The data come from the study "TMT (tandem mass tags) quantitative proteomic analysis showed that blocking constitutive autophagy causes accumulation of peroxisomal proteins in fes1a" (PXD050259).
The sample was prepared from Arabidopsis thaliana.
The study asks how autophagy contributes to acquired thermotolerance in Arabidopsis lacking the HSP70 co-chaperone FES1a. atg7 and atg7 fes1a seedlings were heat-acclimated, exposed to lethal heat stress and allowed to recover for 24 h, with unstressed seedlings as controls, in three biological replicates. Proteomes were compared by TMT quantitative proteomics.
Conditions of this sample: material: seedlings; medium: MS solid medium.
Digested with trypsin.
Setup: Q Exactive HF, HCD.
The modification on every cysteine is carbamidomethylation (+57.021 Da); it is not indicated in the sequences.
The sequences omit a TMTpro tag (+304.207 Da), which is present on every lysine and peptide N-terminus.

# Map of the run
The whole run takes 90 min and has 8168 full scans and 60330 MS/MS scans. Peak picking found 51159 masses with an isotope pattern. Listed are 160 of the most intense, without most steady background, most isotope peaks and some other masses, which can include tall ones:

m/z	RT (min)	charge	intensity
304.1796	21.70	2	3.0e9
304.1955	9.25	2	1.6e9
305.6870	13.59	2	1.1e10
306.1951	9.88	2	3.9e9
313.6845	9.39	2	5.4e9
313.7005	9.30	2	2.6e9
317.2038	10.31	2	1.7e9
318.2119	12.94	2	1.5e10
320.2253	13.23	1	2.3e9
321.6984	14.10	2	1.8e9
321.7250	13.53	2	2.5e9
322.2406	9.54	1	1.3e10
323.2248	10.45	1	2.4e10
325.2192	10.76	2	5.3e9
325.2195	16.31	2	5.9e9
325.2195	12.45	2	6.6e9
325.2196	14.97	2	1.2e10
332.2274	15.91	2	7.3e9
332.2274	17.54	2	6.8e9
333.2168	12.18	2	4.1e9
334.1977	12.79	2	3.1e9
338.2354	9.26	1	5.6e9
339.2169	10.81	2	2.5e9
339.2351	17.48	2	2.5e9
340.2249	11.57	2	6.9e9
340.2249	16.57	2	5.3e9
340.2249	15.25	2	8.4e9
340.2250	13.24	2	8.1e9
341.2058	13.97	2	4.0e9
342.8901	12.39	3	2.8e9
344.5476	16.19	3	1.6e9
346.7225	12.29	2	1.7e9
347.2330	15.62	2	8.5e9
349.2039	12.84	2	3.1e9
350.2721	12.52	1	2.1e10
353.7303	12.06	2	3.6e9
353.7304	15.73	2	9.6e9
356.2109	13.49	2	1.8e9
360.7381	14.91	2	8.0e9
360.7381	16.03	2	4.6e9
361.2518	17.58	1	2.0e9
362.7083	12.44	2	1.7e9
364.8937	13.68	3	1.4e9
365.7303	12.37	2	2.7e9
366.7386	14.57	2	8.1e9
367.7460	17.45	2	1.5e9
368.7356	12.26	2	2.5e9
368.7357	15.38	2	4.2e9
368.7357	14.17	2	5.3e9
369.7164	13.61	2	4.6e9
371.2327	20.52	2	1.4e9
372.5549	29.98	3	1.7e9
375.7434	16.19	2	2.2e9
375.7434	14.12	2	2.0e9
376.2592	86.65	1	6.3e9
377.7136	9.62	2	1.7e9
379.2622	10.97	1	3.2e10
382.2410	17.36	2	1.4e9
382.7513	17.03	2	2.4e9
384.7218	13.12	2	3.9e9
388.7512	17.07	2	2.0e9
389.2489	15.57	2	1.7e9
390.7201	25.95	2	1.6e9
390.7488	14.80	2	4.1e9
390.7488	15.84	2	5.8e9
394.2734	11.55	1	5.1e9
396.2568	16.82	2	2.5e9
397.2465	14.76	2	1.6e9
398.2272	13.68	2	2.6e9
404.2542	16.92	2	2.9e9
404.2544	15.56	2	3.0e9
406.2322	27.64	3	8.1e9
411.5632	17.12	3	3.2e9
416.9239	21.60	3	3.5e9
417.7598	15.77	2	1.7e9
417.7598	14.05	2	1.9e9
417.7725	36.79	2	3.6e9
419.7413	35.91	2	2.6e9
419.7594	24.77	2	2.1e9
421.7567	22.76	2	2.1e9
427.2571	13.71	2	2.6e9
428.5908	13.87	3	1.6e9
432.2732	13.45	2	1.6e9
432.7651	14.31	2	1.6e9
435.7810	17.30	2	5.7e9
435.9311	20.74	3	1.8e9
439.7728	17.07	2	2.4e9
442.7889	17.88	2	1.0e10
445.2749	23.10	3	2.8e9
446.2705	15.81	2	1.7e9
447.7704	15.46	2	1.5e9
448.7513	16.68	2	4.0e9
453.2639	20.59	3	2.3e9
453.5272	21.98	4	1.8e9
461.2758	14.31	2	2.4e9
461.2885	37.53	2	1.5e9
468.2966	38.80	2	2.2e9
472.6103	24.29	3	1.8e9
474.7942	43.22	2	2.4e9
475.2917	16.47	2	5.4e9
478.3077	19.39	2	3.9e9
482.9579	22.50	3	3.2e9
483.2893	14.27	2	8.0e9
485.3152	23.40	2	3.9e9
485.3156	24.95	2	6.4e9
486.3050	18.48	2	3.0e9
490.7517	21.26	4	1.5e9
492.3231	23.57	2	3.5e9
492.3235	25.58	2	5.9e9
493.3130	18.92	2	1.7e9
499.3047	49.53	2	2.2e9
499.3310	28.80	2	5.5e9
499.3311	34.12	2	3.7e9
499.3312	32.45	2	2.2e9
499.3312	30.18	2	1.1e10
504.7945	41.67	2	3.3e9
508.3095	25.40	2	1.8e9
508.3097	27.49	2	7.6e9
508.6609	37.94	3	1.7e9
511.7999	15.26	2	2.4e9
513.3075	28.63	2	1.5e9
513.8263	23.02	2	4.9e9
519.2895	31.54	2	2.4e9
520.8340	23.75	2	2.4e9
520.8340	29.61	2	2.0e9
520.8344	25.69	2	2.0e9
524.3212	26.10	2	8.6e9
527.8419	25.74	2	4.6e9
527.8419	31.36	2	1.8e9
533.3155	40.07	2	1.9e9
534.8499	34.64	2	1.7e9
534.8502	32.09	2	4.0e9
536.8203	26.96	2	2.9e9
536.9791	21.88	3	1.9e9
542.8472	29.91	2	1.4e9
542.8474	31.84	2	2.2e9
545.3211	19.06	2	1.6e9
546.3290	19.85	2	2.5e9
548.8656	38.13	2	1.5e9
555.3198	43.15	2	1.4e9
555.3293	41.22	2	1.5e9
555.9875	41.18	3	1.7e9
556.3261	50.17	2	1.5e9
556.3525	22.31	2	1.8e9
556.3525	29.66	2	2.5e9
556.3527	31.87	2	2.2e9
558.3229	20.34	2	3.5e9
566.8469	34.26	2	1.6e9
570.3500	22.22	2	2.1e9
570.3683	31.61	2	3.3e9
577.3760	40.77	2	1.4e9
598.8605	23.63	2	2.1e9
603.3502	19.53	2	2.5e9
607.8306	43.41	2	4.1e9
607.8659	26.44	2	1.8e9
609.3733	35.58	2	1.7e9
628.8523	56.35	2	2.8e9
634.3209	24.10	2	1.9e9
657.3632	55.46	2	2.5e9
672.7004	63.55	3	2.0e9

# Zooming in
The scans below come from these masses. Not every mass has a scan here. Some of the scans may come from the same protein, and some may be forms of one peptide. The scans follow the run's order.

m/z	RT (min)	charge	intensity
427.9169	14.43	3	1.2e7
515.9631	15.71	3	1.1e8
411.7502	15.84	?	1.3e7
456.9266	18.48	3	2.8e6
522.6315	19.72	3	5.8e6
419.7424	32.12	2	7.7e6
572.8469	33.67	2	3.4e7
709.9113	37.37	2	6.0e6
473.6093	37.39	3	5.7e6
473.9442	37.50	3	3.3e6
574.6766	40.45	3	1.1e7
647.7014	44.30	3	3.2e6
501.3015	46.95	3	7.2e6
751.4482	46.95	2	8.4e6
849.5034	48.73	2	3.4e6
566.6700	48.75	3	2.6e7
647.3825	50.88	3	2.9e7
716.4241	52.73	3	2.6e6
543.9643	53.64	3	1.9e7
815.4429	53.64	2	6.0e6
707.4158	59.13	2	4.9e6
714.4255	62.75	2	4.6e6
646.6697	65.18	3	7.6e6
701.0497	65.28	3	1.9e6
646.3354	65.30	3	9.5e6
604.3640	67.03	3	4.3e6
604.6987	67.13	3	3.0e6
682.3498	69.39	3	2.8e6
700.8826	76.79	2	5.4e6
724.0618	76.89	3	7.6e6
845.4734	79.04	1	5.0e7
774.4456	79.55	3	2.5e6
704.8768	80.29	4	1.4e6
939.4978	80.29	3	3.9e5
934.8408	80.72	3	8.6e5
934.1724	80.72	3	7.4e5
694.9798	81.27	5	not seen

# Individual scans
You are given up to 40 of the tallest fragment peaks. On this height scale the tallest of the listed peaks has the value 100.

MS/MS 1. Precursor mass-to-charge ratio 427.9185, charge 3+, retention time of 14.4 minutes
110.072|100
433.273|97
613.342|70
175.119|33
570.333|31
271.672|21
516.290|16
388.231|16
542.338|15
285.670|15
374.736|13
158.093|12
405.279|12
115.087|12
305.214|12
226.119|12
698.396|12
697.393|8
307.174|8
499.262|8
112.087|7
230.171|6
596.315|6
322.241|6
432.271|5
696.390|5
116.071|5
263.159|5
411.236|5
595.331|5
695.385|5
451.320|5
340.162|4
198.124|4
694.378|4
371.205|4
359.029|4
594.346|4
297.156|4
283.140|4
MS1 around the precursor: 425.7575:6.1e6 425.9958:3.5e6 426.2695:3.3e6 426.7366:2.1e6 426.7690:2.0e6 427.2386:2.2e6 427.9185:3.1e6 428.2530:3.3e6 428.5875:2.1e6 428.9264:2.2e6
Interpreted peaks:
110.072	Imm-H
112.087	Imm-R-NH3
158.093	y1-NH3
175.119	y1
198.124	int(PQ-CO)
226.119	int(PQ)
283.140	int(PQG)
285.670	b2 2+
305.214	whole tag
307.174	y6 2+
340.162	int(PQGG)
371.205	y4-NH3
388.231	y4
405.279	a1
433.273	b1
499.262	y5-NH3
516.290	y5
542.338	a2
570.333	b2
596.315	y6-NH3
613.342	y6
695.385	y7-NH3
Sequence: QHVPQGGVR [high, 99%]
Protein: Putative DEAD-box ATP-dependent RNA helicase 29 (RH29, O49289)

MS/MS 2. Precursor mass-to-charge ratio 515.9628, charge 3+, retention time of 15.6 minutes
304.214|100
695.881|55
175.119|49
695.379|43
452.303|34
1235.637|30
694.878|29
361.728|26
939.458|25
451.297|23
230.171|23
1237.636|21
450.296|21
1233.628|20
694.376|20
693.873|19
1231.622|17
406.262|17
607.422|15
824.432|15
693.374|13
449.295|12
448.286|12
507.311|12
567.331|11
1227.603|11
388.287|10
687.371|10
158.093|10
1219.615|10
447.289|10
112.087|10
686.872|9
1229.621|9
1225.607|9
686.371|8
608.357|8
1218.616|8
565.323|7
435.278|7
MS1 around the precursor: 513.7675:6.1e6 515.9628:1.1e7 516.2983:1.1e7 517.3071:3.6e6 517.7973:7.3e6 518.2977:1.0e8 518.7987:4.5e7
Interpreted peaks:
112.087	Imm-R-NH3
158.093	y1-NH3
175.119	y1
304.214	y2 2+
361.728	y3 2+
406.262	b1
507.311	b2
607.422	y2
608.357	b3
824.432	b5
939.458	b6
Sequence: TTTTDDKR [high, 99%]
Protein: Nascent polypeptide-associated complex subunit beta (At1g73230, Q9CAT7)

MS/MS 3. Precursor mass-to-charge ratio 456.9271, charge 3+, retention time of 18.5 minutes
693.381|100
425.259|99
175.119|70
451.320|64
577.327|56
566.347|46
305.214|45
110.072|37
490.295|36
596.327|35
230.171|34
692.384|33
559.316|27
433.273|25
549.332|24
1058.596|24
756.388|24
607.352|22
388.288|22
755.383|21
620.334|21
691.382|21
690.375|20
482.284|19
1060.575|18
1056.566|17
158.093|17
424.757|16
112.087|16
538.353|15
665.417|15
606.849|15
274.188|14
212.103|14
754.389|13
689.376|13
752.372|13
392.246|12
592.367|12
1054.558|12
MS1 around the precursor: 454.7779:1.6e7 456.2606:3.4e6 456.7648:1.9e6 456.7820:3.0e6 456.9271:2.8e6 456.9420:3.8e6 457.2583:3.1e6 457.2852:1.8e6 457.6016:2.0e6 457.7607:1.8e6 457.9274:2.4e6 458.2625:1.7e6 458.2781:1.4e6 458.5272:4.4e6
Interpreted peaks:
110.072	Imm-H
112.087	Imm-R-NH3
158.093	y1-NH3
175.119	y1
274.188	y2
305.214	whole tag
433.273	b1
482.284	y4
490.295	b2
549.332	a3
559.316	b3-H2O
577.327	b3
596.327	y5
693.381	y6
Sequence: QGSVPNAHVR [high, 99%]
Protein: Putative DEAD-box ATP-dependent RNA helicase 29 (RH29, O49289)

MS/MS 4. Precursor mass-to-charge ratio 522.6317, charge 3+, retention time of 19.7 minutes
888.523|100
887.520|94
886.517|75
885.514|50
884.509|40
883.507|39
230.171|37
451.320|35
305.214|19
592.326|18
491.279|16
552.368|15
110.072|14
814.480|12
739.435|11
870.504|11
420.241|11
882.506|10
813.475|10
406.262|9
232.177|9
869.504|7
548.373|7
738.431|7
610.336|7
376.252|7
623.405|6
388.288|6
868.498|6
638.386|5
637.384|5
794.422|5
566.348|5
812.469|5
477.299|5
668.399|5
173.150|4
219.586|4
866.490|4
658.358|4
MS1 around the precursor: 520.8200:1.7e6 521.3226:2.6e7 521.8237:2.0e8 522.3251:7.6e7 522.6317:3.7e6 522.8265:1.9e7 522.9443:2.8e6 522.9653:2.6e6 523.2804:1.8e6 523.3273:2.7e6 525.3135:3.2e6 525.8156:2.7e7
Interpreted peaks:
110.072	Imm-H
305.214	whole tag
420.241	b1
451.320	y1
548.373	y2
794.422	b5
Sequence: DSTVSHSPK [low, 50%]
Protein: Cyclin-dependent kinase B1-2 (CDKB1-2, Q2V419), if the peptide is right

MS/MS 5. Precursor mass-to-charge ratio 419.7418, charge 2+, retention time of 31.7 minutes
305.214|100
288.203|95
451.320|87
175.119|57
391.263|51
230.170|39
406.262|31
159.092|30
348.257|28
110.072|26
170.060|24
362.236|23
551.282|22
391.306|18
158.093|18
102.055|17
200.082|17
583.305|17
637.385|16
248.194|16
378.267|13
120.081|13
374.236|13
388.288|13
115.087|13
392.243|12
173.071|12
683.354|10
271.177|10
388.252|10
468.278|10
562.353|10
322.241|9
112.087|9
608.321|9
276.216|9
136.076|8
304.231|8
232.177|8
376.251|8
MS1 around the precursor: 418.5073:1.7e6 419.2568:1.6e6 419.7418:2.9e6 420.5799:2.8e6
Interpreted peaks: none
Sequence: no reliable match

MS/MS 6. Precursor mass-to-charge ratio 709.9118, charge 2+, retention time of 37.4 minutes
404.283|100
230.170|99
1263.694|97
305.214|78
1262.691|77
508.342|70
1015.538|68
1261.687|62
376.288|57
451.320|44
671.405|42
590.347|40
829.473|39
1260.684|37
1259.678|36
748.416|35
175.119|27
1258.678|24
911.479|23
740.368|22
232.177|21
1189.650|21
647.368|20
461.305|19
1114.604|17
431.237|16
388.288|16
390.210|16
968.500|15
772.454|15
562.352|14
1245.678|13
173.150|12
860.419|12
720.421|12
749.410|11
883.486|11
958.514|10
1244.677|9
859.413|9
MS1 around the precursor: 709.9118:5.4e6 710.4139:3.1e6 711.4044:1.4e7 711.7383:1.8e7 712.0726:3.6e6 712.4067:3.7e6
Interpreted peaks:
305.214	whole tag
376.288	a1
404.283	b1
451.320	y1
461.305	b2
508.342	y2
562.352	a3
590.347	b3
647.368	b4
671.405	y3
720.421	a5
748.416	b5
772.454	y4
829.473	y5
883.486	a6
911.479	b6
958.514	y6
968.500	b7
1015.538	y7
Sequence: VGEGTYGK [high, 99%]
Protein: Cyclin-dependent kinase B1-2 (CDKB1-2, Q2V419) (or a close relative)

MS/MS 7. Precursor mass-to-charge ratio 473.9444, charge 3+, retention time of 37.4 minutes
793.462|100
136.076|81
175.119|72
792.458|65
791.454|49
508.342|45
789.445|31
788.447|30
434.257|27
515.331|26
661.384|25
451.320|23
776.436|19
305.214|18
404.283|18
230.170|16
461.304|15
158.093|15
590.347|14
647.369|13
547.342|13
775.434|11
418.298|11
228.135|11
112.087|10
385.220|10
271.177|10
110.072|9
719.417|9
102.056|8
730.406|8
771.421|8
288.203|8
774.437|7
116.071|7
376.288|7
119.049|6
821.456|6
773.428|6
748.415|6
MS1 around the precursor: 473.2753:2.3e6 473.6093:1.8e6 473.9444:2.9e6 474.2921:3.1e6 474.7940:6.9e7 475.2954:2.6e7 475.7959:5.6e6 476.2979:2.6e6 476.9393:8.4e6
Interpreted peaks:
102.056	Imm-E
136.076	Imm-Y
305.214	whole tag
376.288	a1
404.283	b1
451.320	y1
461.304	b2
508.342	y2
590.347	b3
647.369	b4
730.406	b5-H2O
748.415	b5
Sequence: VGEGTYGK picked at isotope +1 [high, 99%]
Protein: Cyclin-dependent kinase B1-2 (CDKB1-2, Q2V419) (or a close relative)

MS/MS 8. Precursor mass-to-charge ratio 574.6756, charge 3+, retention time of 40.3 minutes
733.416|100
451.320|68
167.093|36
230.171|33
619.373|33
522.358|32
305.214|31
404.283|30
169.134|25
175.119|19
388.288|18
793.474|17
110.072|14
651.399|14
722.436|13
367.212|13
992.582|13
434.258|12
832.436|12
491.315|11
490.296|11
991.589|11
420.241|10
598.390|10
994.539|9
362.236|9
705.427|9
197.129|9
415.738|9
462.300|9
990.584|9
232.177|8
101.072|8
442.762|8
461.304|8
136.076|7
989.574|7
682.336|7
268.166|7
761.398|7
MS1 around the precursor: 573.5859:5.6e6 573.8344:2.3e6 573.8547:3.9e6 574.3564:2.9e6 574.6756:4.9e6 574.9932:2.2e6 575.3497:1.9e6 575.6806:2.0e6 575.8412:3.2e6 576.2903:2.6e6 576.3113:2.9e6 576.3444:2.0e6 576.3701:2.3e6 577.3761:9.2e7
Interpreted peaks:
101.072	Imm-Q
169.134	int(PV-CO)
197.129	int(PV)
268.166	int(PVA)
305.214	whole tag
404.283	b1
451.320	y1
491.315	b2
522.358	y2
619.373	b3
651.399	y3
722.436	y4
733.416	b4
793.474	y5
Sequence: VSQNPVAAEAK [high, 99%]
Protein: Tubulin-folding cofactor B (TFCB, Q67Z52)

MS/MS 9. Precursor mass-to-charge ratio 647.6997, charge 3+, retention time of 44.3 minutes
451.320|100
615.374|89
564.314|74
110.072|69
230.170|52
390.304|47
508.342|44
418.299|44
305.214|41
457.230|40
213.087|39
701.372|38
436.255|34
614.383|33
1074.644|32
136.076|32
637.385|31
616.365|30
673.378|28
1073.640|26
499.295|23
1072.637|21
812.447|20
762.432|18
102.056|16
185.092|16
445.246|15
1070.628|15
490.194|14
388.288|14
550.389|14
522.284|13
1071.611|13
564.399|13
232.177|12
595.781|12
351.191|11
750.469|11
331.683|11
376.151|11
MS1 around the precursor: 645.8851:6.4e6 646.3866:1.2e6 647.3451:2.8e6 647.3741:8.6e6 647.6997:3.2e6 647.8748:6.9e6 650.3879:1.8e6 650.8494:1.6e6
Interpreted peaks:
102.056	Imm-E
305.214	whole tag
390.304	a1
418.299	b1
451.320	y1
550.389	y2
762.432	b5
Sequence: LTAGDEASPSGTVK [fairly high, 90%]
Protein: Regulator of nonsense transcripts UPF2 (UPF2, F4IUX6)

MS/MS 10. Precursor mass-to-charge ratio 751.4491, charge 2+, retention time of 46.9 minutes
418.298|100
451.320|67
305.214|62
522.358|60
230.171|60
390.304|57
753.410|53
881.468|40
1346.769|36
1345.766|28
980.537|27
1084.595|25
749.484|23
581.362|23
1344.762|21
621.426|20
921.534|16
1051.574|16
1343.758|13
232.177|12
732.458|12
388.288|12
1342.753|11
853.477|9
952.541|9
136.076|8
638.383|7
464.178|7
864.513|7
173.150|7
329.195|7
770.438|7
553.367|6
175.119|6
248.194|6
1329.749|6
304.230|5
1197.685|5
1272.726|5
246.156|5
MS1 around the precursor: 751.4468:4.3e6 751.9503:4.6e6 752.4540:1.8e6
Interpreted peaks:
136.076	Imm-Y
305.214	whole tag
390.304	a1
418.298	b1
451.320	y1
464.178	int(YGDQ)
522.358	y2
553.367	a2
581.362	b2
621.426	y3
638.383	b3
732.458	y4-NH3
749.484	y4
753.410	b4
853.477	a5
864.513	y5
881.468	b5
921.534	y6
952.541	a6
980.537	b6
1051.574	b7
1084.595	y7
Sequence: IYGDQVAK [high, 99%]
Protein: Large ribosomal subunit protein bL27c (RPL27, Q9FLN4)

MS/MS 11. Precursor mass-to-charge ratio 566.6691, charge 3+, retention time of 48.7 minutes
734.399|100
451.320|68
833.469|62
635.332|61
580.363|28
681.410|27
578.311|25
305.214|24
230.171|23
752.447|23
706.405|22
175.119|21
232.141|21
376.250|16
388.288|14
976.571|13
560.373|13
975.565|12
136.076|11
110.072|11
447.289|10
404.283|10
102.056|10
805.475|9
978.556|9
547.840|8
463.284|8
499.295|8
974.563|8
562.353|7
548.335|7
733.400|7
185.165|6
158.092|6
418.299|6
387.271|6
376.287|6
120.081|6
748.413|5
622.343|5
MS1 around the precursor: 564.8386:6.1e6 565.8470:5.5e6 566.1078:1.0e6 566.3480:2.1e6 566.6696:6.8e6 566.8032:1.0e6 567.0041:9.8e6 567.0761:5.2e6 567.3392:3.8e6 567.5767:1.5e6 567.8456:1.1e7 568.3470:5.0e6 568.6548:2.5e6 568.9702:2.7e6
Interpreted peaks:
102.056	Imm-E
305.214	whole tag
376.250	b1
451.320	y1
463.284	b2
562.353	y2-H2O
578.311	b3
580.363	y2
635.332	b4
681.410	y3
706.405	a5
734.399	b5
752.447	y4
805.475	a6
833.469	b6
Sequence: ASN[Deamidated]GVVIATEK [high, 99%]
Protein: Proteasome subunit alpha type-2-A (PAB1, O23708) (or a close relative)

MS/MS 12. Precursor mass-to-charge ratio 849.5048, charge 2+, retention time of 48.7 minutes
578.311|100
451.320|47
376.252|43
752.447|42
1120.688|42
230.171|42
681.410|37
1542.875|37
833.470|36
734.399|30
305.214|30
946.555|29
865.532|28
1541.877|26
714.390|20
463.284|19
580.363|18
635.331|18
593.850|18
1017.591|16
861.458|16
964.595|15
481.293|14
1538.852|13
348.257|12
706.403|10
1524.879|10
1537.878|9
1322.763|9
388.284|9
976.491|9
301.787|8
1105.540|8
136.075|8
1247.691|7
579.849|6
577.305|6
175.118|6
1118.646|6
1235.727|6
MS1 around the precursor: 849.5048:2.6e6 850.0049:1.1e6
The same neutral mass as scan 11, at another charge and at about the same time. Recurring here: scan 11's b3, b4, b5, b6, y1, y2, y3 and y4.
Interpreted peaks:
305.214	whole tag
348.257	a1
376.252	b1
451.320	y1
463.284	b2
578.311	b3
580.363	y2
635.331	b4
681.410	y3
706.403	a5
734.399	b5
752.447	y4
833.470	b6
865.532	y5
946.555	b7
964.595	y6
1017.591	b8
1118.646	b9
1120.688	y8
1235.727	y9
1247.691	b10
Sequence: ASN[Deamidated]GVVIATEK [high, 99%]
Protein: Proteasome subunit alpha type-2-A (PAB1, O23708) (or a close relative)

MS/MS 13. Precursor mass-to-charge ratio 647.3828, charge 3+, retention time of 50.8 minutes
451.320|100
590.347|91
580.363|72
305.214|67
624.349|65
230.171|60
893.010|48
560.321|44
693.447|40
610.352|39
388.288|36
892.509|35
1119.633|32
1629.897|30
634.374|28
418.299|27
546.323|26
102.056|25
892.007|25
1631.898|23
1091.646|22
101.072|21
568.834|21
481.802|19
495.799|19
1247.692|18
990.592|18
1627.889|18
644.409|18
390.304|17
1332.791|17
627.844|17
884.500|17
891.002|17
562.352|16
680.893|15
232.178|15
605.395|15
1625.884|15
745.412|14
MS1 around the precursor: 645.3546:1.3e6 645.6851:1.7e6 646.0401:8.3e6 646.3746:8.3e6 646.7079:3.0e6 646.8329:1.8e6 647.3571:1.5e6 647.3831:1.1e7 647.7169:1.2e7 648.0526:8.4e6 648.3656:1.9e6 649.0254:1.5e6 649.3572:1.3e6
Interpreted peaks:
101.072	Imm-Q
102.056	Imm-E
305.214	whole tag
451.320	y1
495.799	b6 2+
560.321	b7 2+
562.352	y2-H2O
580.363	y2
624.349	b8 2+
644.409	b3-NH3
680.893	b9 2+
693.447	y3
745.412	b10 2+
990.592	b6
1091.646	a7
1119.633	b7
1247.692	b8
Sequence: RLSLSEEQLEK [high, 98%]
Protein: Phosphoinositide phospholipase C 7 (PLC7, Q9LY51) (or a close relative)

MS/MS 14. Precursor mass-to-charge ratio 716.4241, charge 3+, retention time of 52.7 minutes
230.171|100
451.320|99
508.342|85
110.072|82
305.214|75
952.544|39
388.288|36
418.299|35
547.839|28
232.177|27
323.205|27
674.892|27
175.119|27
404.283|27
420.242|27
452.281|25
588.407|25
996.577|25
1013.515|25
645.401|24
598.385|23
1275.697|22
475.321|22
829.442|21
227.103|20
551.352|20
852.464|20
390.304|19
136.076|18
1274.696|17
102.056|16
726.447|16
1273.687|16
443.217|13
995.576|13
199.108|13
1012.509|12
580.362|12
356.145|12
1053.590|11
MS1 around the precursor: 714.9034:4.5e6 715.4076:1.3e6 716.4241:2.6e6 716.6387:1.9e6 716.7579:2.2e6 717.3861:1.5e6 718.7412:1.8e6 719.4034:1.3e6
Interpreted peaks:
102.056	Imm-E
305.214	whole tag
420.242	b1
451.320	y1
547.839	b4 2+
598.385	y2
726.447	y3
952.544	y5
1053.590	y6
Sequence: DKIETPEQFK [high, 99%]
Protein: Pyrophosphate--fructose 6-phosphate 1-phosphotransferase subunit beta 2 (PFP-BETA2, F4JGR5)

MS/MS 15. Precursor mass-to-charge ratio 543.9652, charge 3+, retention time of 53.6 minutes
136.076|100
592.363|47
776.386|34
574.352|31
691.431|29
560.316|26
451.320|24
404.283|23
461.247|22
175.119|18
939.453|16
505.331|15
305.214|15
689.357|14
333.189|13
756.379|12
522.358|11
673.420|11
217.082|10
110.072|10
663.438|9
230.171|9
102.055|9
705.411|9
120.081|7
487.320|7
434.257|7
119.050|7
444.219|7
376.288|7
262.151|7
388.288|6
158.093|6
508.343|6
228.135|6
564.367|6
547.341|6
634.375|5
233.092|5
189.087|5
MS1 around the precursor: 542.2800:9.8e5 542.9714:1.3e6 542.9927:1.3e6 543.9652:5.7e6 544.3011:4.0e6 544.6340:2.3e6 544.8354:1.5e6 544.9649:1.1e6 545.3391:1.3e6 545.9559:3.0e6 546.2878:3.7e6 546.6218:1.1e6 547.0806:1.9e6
Interpreted peaks:
102.055	Imm-E
136.076	Imm-Y
158.093	y1-NH3
175.119	y1
189.087	int(TS)
217.082	int(SE)
228.135	int(VQ)
262.151	y2
305.214	whole tag
333.189	y3
376.288	a1
404.283	b1
444.219	y4-NH3
461.247	y4
487.320	b2-H2O
505.331	b2
560.316	y5
564.367	a3
574.352	b3-H2O
592.363	b3
663.438	a4
673.420	b4-H2O
689.357	y6
691.431	b4
776.386	y7
939.453	y8
Sequence: VTSVYSEVQASR [high, 99%]
Protein: Pyrophosphate--fructose 6-phosphate 1-phosphotransferase subunit beta 2 (PFP-BETA2, F4JGR5)

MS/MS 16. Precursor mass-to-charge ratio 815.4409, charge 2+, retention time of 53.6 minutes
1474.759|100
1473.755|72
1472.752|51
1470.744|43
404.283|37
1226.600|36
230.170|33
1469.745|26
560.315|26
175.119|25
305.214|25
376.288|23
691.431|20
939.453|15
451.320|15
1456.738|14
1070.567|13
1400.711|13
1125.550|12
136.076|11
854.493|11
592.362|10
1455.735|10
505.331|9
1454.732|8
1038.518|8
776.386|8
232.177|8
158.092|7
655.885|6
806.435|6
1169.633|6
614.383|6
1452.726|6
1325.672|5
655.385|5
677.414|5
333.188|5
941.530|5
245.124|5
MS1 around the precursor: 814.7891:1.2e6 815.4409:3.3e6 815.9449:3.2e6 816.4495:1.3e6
The same neutral mass as scan 15, in a different charge state and at about the same time. The peaks in common include that scan's b2, b3, b4, y1, y3, y5, y7 and y8.
Interpreted peaks:
136.076	Imm-Y
158.092	y1-NH3
175.119	y1
245.124	y2-NH3
305.214	whole tag
333.188	y3
376.288	a1
404.283	b1
505.331	b2
560.315	y5
592.362	b3
691.431	b4
776.386	y7
806.435	precursor-H2O 2+
854.493	b5
939.453	y8
941.530	b6
1038.518	y9
1070.567	b7
1125.550	y10
1169.633	b8
1226.600	y11
Sequence: VTSVYSEVQASR [high, 99%]
Protein: Pyrophosphate--fructose 6-phosphate 1-phosphotransferase subunit beta 2 (PFP-BETA2, F4JGR5)

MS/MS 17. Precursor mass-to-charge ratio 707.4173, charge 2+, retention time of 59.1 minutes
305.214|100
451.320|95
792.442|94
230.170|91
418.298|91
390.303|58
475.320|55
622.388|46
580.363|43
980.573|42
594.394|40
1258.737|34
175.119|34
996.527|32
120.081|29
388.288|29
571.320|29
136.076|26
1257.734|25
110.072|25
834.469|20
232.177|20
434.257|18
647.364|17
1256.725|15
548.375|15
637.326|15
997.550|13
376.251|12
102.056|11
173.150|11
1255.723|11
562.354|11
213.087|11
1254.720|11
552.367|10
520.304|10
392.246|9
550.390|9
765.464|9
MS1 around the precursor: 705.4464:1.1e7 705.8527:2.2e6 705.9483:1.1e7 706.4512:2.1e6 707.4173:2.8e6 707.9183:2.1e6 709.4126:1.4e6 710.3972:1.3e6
Interpreted peaks:
102.056	Imm-E
120.081	Imm-F
213.087	int(PD)
305.214	whole tag
390.303	a1
418.298	b1
451.320	y1
475.320	b2
562.354	y2-H2O
580.363	y2
594.394	a3
622.388	b3
792.442	y4
834.469	b5
996.527	y6
Sequence: IGFPDEK [medium, 75%]
Protein: WD repeat-containing protein 26 homolog (WDR26, Q9FNN2), if the peptide is right

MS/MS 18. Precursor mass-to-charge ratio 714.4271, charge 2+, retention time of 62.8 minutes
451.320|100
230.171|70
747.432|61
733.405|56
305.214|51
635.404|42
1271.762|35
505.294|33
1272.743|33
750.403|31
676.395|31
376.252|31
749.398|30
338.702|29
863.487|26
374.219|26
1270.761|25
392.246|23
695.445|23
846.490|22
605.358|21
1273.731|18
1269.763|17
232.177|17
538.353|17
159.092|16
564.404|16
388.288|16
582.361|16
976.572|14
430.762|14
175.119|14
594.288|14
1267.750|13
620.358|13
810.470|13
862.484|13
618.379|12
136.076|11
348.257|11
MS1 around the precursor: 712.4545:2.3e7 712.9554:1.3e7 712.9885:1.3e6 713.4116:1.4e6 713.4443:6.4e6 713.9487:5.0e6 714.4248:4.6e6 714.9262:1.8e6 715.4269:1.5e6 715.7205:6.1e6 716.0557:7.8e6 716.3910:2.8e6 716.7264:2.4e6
Interpreted peaks:
305.214	whole tag
348.257	a1
376.252	b1
451.320	y1
505.294	b2
582.361	y2
618.379	b3
695.445	y3
733.405	b4
810.470	y4
846.490	b5
Sequence: AEIDLMK [high, 99%]
Protein: Annexin D3 (ANN3, Q9SE45)
Likely also present: AASAAALAAENMEPSK (3+), giving y2 538.353, b4 605.358, y3 635.404, b5 676.395, b6 747.432

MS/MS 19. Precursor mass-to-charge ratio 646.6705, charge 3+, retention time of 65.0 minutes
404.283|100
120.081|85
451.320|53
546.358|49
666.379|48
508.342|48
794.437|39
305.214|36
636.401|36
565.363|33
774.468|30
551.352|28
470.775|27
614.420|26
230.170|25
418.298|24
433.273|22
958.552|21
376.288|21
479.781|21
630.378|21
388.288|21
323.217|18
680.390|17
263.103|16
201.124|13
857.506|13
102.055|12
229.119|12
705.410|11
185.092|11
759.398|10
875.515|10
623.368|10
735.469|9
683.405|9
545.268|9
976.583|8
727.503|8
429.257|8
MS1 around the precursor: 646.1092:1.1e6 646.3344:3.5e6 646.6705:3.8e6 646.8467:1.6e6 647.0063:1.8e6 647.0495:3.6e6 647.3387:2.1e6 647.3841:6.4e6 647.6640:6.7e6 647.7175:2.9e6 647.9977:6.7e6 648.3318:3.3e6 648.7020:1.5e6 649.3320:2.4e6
Interpreted peaks:
120.081	Imm-F
263.103	int(FD)
305.214	whole tag
376.288	a1
404.283	b1
451.320	y1
508.342	y2
551.352	b2
623.368	y3
666.379	b3
680.390	y4
794.437	b4
Sequence: VFDQFDSN[Deamidated]GDGK [low, 55%]; VFDQFDSNGDGK picked at isotope +1 [very low, 30%]
Protein: Probable calcium-binding protein CML27 (CML27, Q9LE22)

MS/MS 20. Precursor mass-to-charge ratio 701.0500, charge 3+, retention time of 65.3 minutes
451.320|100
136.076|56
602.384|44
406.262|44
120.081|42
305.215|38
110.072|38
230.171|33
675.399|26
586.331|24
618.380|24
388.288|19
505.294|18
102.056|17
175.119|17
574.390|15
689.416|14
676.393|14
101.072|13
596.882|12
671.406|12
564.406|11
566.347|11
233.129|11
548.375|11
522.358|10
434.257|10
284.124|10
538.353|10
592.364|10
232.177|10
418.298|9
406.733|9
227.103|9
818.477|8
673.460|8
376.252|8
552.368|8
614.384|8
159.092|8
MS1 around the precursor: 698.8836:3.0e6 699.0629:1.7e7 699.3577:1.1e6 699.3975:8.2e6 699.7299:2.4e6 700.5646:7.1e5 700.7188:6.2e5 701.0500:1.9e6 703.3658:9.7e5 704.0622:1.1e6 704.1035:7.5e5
Interpreted peaks:
110.072	Imm-H
120.081	Imm-F
136.076	Imm-Y
305.215	whole tag
376.252	b1
406.733	b5 2+
451.320	y1
566.347	y2
675.399	b4
Sequence: AALDHPYFDSLDK picked at isotope +1 [low, 50%]
Protein: Cyclin-dependent kinase B1-2 (CDKB1-2, Q2V419), if the peptide is right

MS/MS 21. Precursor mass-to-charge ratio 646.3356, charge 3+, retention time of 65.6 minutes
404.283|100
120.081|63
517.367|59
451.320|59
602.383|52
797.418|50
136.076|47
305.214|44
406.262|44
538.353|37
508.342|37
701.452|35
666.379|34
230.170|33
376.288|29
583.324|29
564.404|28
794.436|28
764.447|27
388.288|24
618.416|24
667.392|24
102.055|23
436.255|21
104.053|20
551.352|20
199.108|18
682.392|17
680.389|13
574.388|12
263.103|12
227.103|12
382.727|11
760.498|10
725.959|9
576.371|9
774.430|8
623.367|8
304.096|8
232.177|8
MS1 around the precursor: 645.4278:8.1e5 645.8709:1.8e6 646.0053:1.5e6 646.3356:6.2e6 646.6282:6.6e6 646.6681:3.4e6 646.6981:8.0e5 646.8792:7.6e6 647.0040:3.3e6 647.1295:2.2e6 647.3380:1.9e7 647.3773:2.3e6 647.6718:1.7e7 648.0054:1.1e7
Interpreted peaks:
120.081	Imm-F
305.214	whole tag
376.288	a1
404.283	b1
451.320	y1
508.342	y2
551.352	b2
623.367	y3
666.379	b3
680.389	y4
794.436	b4
Sequence: VFDQFDSNGDGK [high, 99%]
Protein: Probable calcium-binding protein CML27 (CML27, Q9LE22)

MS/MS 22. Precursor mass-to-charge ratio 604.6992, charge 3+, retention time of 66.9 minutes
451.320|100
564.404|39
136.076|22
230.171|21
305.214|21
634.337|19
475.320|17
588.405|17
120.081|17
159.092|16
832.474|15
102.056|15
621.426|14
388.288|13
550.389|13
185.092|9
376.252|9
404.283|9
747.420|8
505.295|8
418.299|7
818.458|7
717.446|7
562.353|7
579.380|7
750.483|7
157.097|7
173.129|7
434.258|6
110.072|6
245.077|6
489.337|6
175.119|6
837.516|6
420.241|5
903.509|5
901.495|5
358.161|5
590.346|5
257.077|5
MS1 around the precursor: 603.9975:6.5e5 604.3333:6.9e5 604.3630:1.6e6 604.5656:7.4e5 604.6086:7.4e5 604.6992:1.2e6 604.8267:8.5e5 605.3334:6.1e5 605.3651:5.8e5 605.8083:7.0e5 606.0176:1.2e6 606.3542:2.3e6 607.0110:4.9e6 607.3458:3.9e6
Interpreted peaks:
102.056	Imm-E
305.214	whole tag
358.161	int(LED)
376.252	b1
451.320	y1
475.320	b2
550.389	y2
588.405	b3
621.426	y3
717.446	b4
832.474	b5
903.509	b6
Sequence: AVLEDATSVAVK picked at isotope +1 [high, 99%]
Protein: Probable inactive receptor kinase At4g23740 (At4g23740, Q9SUQ3)

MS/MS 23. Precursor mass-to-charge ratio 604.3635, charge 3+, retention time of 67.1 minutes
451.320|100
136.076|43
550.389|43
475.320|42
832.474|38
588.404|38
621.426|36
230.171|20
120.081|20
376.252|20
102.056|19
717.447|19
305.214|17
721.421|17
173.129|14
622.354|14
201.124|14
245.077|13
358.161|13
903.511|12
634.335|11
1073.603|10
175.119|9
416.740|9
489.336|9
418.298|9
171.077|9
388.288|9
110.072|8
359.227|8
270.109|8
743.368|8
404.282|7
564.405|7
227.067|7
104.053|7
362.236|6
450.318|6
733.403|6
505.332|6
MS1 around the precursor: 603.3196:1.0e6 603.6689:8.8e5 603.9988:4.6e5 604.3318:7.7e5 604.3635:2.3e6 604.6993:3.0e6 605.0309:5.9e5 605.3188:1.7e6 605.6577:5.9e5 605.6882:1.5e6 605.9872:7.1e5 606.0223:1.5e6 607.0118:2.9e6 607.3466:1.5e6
Interpreted peaks:
102.056	Imm-E
227.067	int(ED-H2O)
245.077	int(ED)
305.214	whole tag
358.161	int(LED)
376.252	b1
451.320	y1
475.320	b2
550.389	y2
588.404	b3
621.426	y3
717.447	b4
832.474	b5
903.511	b6
Sequence: AVLEDATSVAVK [high, 99%]
Protein: Probable inactive receptor kinase At4g23740 (At4g23740, Q9SUQ3)

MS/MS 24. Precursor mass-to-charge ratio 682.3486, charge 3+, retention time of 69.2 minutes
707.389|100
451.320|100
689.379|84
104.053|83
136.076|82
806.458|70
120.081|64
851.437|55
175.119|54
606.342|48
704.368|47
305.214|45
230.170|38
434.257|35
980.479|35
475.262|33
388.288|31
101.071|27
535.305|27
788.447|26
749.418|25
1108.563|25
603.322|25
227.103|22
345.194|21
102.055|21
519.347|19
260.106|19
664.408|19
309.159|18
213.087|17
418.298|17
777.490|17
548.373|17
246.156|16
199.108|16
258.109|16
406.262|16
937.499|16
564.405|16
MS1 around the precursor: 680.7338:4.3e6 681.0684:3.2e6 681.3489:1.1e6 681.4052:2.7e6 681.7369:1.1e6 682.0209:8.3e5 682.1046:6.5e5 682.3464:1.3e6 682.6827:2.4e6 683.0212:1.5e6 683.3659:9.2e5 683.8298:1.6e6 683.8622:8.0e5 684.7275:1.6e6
Interpreted peaks:
101.071	Imm-Q
102.055	Imm-E
104.053	Imm-M
120.081	Imm-F
175.119	y1
258.109	int(QE)
260.106	int(MQ)
305.214	whole tag
406.262	a1
434.257	b1
475.262	y5
535.305	b2
603.322	y6
606.342	b3
689.379	b4-H2O
704.368	y7
707.389	b4
788.447	b5-H2O
806.458	b5
851.437	y8
937.499	b6
980.479	y9
Sequence: ETATVMQEFTQSGGVR [high, 99%]
Protein: Proteasome subunit alpha type-2-A (PAB1, O23708) (or a close relative)

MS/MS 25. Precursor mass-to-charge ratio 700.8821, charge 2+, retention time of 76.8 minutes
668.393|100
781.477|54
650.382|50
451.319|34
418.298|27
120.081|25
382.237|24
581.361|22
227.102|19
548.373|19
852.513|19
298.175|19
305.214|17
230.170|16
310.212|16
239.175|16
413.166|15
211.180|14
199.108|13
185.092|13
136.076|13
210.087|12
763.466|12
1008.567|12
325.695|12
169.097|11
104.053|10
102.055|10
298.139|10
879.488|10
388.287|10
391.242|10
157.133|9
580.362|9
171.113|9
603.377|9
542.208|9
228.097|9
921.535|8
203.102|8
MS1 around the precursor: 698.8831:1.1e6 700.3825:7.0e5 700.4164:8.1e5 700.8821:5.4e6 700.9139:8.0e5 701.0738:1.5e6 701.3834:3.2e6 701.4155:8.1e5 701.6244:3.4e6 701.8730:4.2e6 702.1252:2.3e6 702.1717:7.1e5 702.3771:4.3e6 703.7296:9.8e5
Interpreted peaks: none
Sequence: unassigned

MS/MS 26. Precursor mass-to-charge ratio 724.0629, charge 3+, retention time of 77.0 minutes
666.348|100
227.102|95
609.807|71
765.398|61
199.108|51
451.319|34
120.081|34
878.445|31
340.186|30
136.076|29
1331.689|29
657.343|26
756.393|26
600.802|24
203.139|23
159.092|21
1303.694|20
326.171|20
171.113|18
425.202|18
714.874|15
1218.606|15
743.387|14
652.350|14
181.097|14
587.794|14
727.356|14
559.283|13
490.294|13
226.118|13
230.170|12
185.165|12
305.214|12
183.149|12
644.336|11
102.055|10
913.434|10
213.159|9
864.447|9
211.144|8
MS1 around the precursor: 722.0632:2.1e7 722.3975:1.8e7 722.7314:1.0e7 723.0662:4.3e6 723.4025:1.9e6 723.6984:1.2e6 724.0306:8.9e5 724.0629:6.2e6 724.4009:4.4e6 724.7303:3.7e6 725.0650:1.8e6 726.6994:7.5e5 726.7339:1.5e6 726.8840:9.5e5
Interpreted peaks:
102.055	Imm-E
136.076	Imm-Y
171.113	int(PT-CO)
181.097	int(PT-H2O)
183.149	int(LP-CO)
185.165	int(LV-CO)
199.108	int(PT)
203.139	y2
211.144	int(LP)
213.159	int(LV)
227.102	int(PE)
305.214	whole tag
340.186	int(PEL)
425.202	int(PTPE)
559.283	b6 2+
600.802	b7-H2O 2+
609.807	b7 2+
657.343	b8-H2O 2+
666.348	b8 2+
714.874	b9 2+
756.393	b10-H2O 2+
765.398	b10 2+
878.445	b12 2+
1218.606	b7
1303.694	a8
1331.689	b8
Sequence: RENYSYTLPTPELVLA [high, 99%]
Protein: Large ribosomal subunit protein bL27c (RPL27, Q9FLN4)

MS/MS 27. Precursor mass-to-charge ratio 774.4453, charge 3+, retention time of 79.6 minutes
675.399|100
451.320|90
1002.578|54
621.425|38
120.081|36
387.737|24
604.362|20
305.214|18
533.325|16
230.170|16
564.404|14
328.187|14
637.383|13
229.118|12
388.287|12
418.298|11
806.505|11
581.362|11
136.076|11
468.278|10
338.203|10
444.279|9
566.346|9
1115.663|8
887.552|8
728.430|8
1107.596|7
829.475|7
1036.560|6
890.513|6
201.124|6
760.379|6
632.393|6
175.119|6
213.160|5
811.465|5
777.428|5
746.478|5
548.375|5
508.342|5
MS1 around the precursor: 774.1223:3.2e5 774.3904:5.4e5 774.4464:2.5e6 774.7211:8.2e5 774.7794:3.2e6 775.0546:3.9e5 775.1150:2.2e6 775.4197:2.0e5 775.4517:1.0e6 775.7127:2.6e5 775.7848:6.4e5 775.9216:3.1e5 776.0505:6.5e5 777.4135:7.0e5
Interpreted peaks:
201.124	int(LD-CO)
213.160	int(VL)
229.118	int(LD)
305.214	whole tag
328.187	int(VLD)
418.298	b1
451.320	y1
533.325	b2
564.404	y2
604.362	b3
621.425	y3
675.399	b4
806.505	y5
887.552	b6
1002.578	b7
1036.560	y7
1107.596	y8
1115.663	b8
Sequence: LDAAVLDLVADDGQGIK [high, 99%]
Protein: Putative DEAD-box ATP-dependent RNA helicase 29 (RH29, O49289)

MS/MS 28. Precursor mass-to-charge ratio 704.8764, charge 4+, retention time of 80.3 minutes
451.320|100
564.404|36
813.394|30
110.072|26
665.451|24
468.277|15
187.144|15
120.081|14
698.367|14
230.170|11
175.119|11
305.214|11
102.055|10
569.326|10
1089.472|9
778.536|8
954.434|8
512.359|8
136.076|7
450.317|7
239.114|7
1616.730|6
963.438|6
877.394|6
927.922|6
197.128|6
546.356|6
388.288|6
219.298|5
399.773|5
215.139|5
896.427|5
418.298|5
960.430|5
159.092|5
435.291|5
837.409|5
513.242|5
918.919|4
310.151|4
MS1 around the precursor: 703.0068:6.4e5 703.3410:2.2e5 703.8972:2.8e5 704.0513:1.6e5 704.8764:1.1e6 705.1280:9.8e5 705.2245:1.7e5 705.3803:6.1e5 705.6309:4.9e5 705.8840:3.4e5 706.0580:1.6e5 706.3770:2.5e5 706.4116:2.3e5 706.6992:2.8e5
Interpreted peaks:
102.055	Imm-E
110.072	Imm-H
136.076	Imm-Y
187.144	int(LT-CO)
197.128	int(LT-H2O)
215.139	int(LT)
239.114	int(HT)
305.214	whole tag
310.151	int(HTA)
451.320	y1
468.277	b1
564.404	y2
569.326	b2
665.451	y3
698.367	b3
778.536	y4
813.394	b4
877.394	b12 2+
896.427	b5-CH4SO
918.919	b13-H2O 2+
927.922	b13 2+
954.434	b14-H2O 2+
960.430	b5
963.438	b14 2+
1089.472	b6
1616.730	b11
Sequence: YTEDM[Oxidation]ELDDAIHTAILTLK [high, 99%]
Protein: Proteasome subunit alpha type-2-A (PAB1, O23708) (or a close relative)

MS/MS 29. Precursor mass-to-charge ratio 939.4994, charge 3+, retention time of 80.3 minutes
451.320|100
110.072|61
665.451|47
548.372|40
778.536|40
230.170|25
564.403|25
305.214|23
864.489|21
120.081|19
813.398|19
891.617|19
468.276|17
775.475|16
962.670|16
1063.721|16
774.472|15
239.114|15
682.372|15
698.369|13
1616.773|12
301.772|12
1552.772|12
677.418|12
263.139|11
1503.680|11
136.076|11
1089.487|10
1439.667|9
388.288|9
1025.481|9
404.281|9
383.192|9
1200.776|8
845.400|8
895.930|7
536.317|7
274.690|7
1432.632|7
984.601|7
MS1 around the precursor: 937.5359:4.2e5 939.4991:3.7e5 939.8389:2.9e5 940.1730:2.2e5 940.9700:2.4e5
The same neutral mass as scan 28, at another charge and at about the same time. Recurring here: scan 28's b1, b3, b4, b6, y1, y2, y3 and y4.
Interpreted peaks:
110.072	Imm-H
136.076	Imm-Y
239.114	int(HT)
305.214	whole tag
451.320	y1
468.276	b1
564.403	y2
665.451	y3
698.369	b3
778.536	y4
813.398	b4
891.617	y5
962.670	y6
1025.481	b6-CH4SO
1063.721	y7
1089.487	b6
1200.776	y8
1432.632	b9
Sequence: YTEDM[Oxidation]ELDDAIHTAILTLK [high, 99%]
Protein: Proteasome subunit alpha type-2-A (PAB1, O23708) (or a close relative)

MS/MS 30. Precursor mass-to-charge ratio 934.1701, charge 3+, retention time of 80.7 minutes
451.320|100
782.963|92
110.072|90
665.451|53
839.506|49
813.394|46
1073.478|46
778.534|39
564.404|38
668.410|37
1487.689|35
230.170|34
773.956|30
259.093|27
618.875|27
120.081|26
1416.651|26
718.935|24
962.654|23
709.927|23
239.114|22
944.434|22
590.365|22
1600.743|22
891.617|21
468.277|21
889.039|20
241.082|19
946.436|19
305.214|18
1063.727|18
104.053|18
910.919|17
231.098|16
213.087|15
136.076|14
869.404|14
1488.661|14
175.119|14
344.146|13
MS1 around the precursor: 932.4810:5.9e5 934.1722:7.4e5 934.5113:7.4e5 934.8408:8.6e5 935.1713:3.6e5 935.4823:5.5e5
Against scan 29, this peptide measures about 15.99 Da lighter. Recurring here: that scan's b1, b4, y1, y2, y3, y4, y5 and y6. Moved by the same mass: scan 29's b6 to 1073.478.
Interpreted peaks:
104.053	Imm-M
110.072	Imm-H
136.076	Imm-Y
213.087	int(TE-H2O)
231.098	int(TE)
239.114	int(HT)
305.214	whole tag
344.146	int(LDD)
451.320	y1
468.277	b1
564.404	y2
665.451	y3
778.534	y4
813.394	b4
869.404	b12 2+
891.617	y5
910.919	b13-H2O 2+
944.434	b5
946.436	b14-H2O 2+
962.654	y6
1073.478	b6
1600.743	b11
Sequence: YTEDMELDDAIHTAILTLK [high, 99%]
Protein: Proteasome subunit alpha type-2-A (PAB1, O23708) (or a close relative)

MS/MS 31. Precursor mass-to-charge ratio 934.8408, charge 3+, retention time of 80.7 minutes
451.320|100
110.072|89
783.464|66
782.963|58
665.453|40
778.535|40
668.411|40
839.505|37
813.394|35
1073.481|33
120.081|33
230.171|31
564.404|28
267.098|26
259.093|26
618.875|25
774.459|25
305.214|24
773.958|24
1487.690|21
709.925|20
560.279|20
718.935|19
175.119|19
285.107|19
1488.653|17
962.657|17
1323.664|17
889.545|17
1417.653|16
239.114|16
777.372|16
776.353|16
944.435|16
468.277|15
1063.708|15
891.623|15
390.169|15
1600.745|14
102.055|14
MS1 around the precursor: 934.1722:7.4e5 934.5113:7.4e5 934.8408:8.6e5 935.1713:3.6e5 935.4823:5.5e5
Interpreted peaks:
102.055	Imm-E
110.072	Imm-H
239.114	int(HT)
305.214	whole tag
451.320	y1
468.277	b1
564.404	y2
665.453	y3
778.535	y4
813.394	b4
891.623	y5
944.435	b5
962.657	y6
1063.708	y7
1073.481	b6
1600.745	b11
Sequence: YTEDMELDDAIHTAILTLK picked at isotope +2 [high, 99%]
Protein: Proteasome subunit alpha type-2-A (PAB1, O23708) (or a close relative)

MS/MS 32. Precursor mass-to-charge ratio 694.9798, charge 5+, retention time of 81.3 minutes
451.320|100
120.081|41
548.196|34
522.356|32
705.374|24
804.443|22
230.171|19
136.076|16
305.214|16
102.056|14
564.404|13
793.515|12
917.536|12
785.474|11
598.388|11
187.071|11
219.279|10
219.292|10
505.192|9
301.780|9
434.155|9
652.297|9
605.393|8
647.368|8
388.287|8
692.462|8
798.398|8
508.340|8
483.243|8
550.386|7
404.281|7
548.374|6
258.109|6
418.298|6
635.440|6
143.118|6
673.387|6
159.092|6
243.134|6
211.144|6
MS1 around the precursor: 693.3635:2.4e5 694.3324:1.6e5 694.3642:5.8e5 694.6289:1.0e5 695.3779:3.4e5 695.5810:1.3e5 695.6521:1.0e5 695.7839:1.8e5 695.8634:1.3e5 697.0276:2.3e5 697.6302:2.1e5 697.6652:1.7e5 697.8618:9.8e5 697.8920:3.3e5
Interpreted peaks: none
Sequence: not identified
Seems to contain ions of: AAEEVIFGESEVTTGAVSDLQQITGLAK (5+), giving y1 451.320, y2 522.356, y3 635.440, y4 692.462, b4 705.374, y5 793.515, b5 804.443

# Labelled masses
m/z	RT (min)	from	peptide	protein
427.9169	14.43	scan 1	QHVPQGGVR	RH29
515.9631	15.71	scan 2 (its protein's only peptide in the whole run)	TTTTDDKR	At1g73230 (rests on one peptide)
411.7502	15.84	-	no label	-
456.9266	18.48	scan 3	QGSVPNAHVR	RH29
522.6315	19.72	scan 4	DSTVSHSPK (uncertain)	CDKB1-2, if the peptide is right
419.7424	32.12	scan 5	no label	-
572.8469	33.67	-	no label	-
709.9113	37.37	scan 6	VGEGTYGK	CDKB1-2 (or a close relative)
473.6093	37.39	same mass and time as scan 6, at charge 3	VGEGTYGK	CDKB1-2 (or a close relative)
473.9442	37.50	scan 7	VGEGTYGK picked at isotope +1	CDKB1-2 (or a close relative)
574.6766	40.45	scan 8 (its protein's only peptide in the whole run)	VSQNPVAAEAK	TFCB (rests on one peptide)
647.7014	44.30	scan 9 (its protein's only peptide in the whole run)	LTAGDEASPSGTVK	UPF2 (rests on one peptide)
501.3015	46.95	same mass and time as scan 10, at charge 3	IYGDQVAK	RPL27
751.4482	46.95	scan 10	IYGDQVAK	RPL27
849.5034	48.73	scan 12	ASN[Deamidated]GVVIATEK	PAB1 (or a close relative)
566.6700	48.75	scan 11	ASN[Deamidated]GVVIATEK	PAB1 (or a close relative)
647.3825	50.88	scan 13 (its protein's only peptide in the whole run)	RLSLSEEQLEK	PLC7 (or a close relative) (rests on one peptide)
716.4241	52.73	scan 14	DKIETPEQFK	PFP-BETA2
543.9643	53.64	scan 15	VTSVYSEVQASR	PFP-BETA2
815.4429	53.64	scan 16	VTSVYSEVQASR	PFP-BETA2
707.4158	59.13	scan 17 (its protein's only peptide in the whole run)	IGFPDEK (uncertain)	WDR26, if the peptide is right (rests on one peptide)
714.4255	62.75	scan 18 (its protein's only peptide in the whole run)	AEIDLMK	ANN3 (rests on one peptide)
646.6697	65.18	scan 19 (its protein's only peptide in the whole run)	VFDQFDSN[Deamidated]GDGK (uncertain)	CML27 (rests on one peptide)
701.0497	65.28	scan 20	AALDHPYFDSLDK picked at isotope +1 (uncertain)	CDKB1-2, if the peptide is right
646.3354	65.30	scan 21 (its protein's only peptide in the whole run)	VFDQFDSNGDGK	CML27 (rests on one peptide)
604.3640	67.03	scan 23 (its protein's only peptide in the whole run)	AVLEDATSVAVK	At4g23740 (rests on one peptide)
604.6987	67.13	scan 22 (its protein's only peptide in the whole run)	AVLEDATSVAVK picked at isotope +1	At4g23740 (rests on one peptide)
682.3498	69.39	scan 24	ETATVMQEFTQSGGVR	PAB1 (or a close relative)
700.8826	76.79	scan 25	no label	-
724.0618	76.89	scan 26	RENYSYTLPTPELVLA	RPL27
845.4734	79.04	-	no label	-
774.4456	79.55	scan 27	LDAAVLDLVADDGQGIK	RH29
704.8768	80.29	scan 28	YTEDM[Oxidation]ELDDAIHTAILTLK	PAB1 (or a close relative)
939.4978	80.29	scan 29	YTEDM[Oxidation]ELDDAIHTAILTLK	PAB1 (or a close relative)
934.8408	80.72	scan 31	YTEDMELDDAIHTAILTLK picked at isotope +2	PAB1 (or a close relative)
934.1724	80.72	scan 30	YTEDMELDDAIHTAILTLK	PAB1 (or a close relative)
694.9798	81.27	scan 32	no label	-

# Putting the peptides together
- Scans 1, 3 and 27: 3 peptides of Putative DEAD-box ATP-dependent RNA helicase 29 (RH29, O49289). These scans cover residues 92-100, 632-648 and 730-739 of its 845 residues.
- Scans 10 and 26: 2 peptides of Large ribosomal subunit protein bL27c (RPL27, Q9FLN4). These scans cover residues 82-89 and 170-185 of its 198 residues.
- Scans 11, 12, 24, 28, 29, 30 and 31: 3 peptides of Proteasome subunit alpha type-2-A (PAB1, O23708). These scans cover residues 40-50, 113-128 and 178-196 of its 235 residues. Each could also come from a close relative.
- Scans 14, 15 and 16: 2 peptides of Pyrophosphate--fructose 6-phosphate 1-phosphotransferase subunit beta 2 (PFP-BETA2, F4JGR5). These scans cover residues 26-37 and 172-181 of its 569 residues.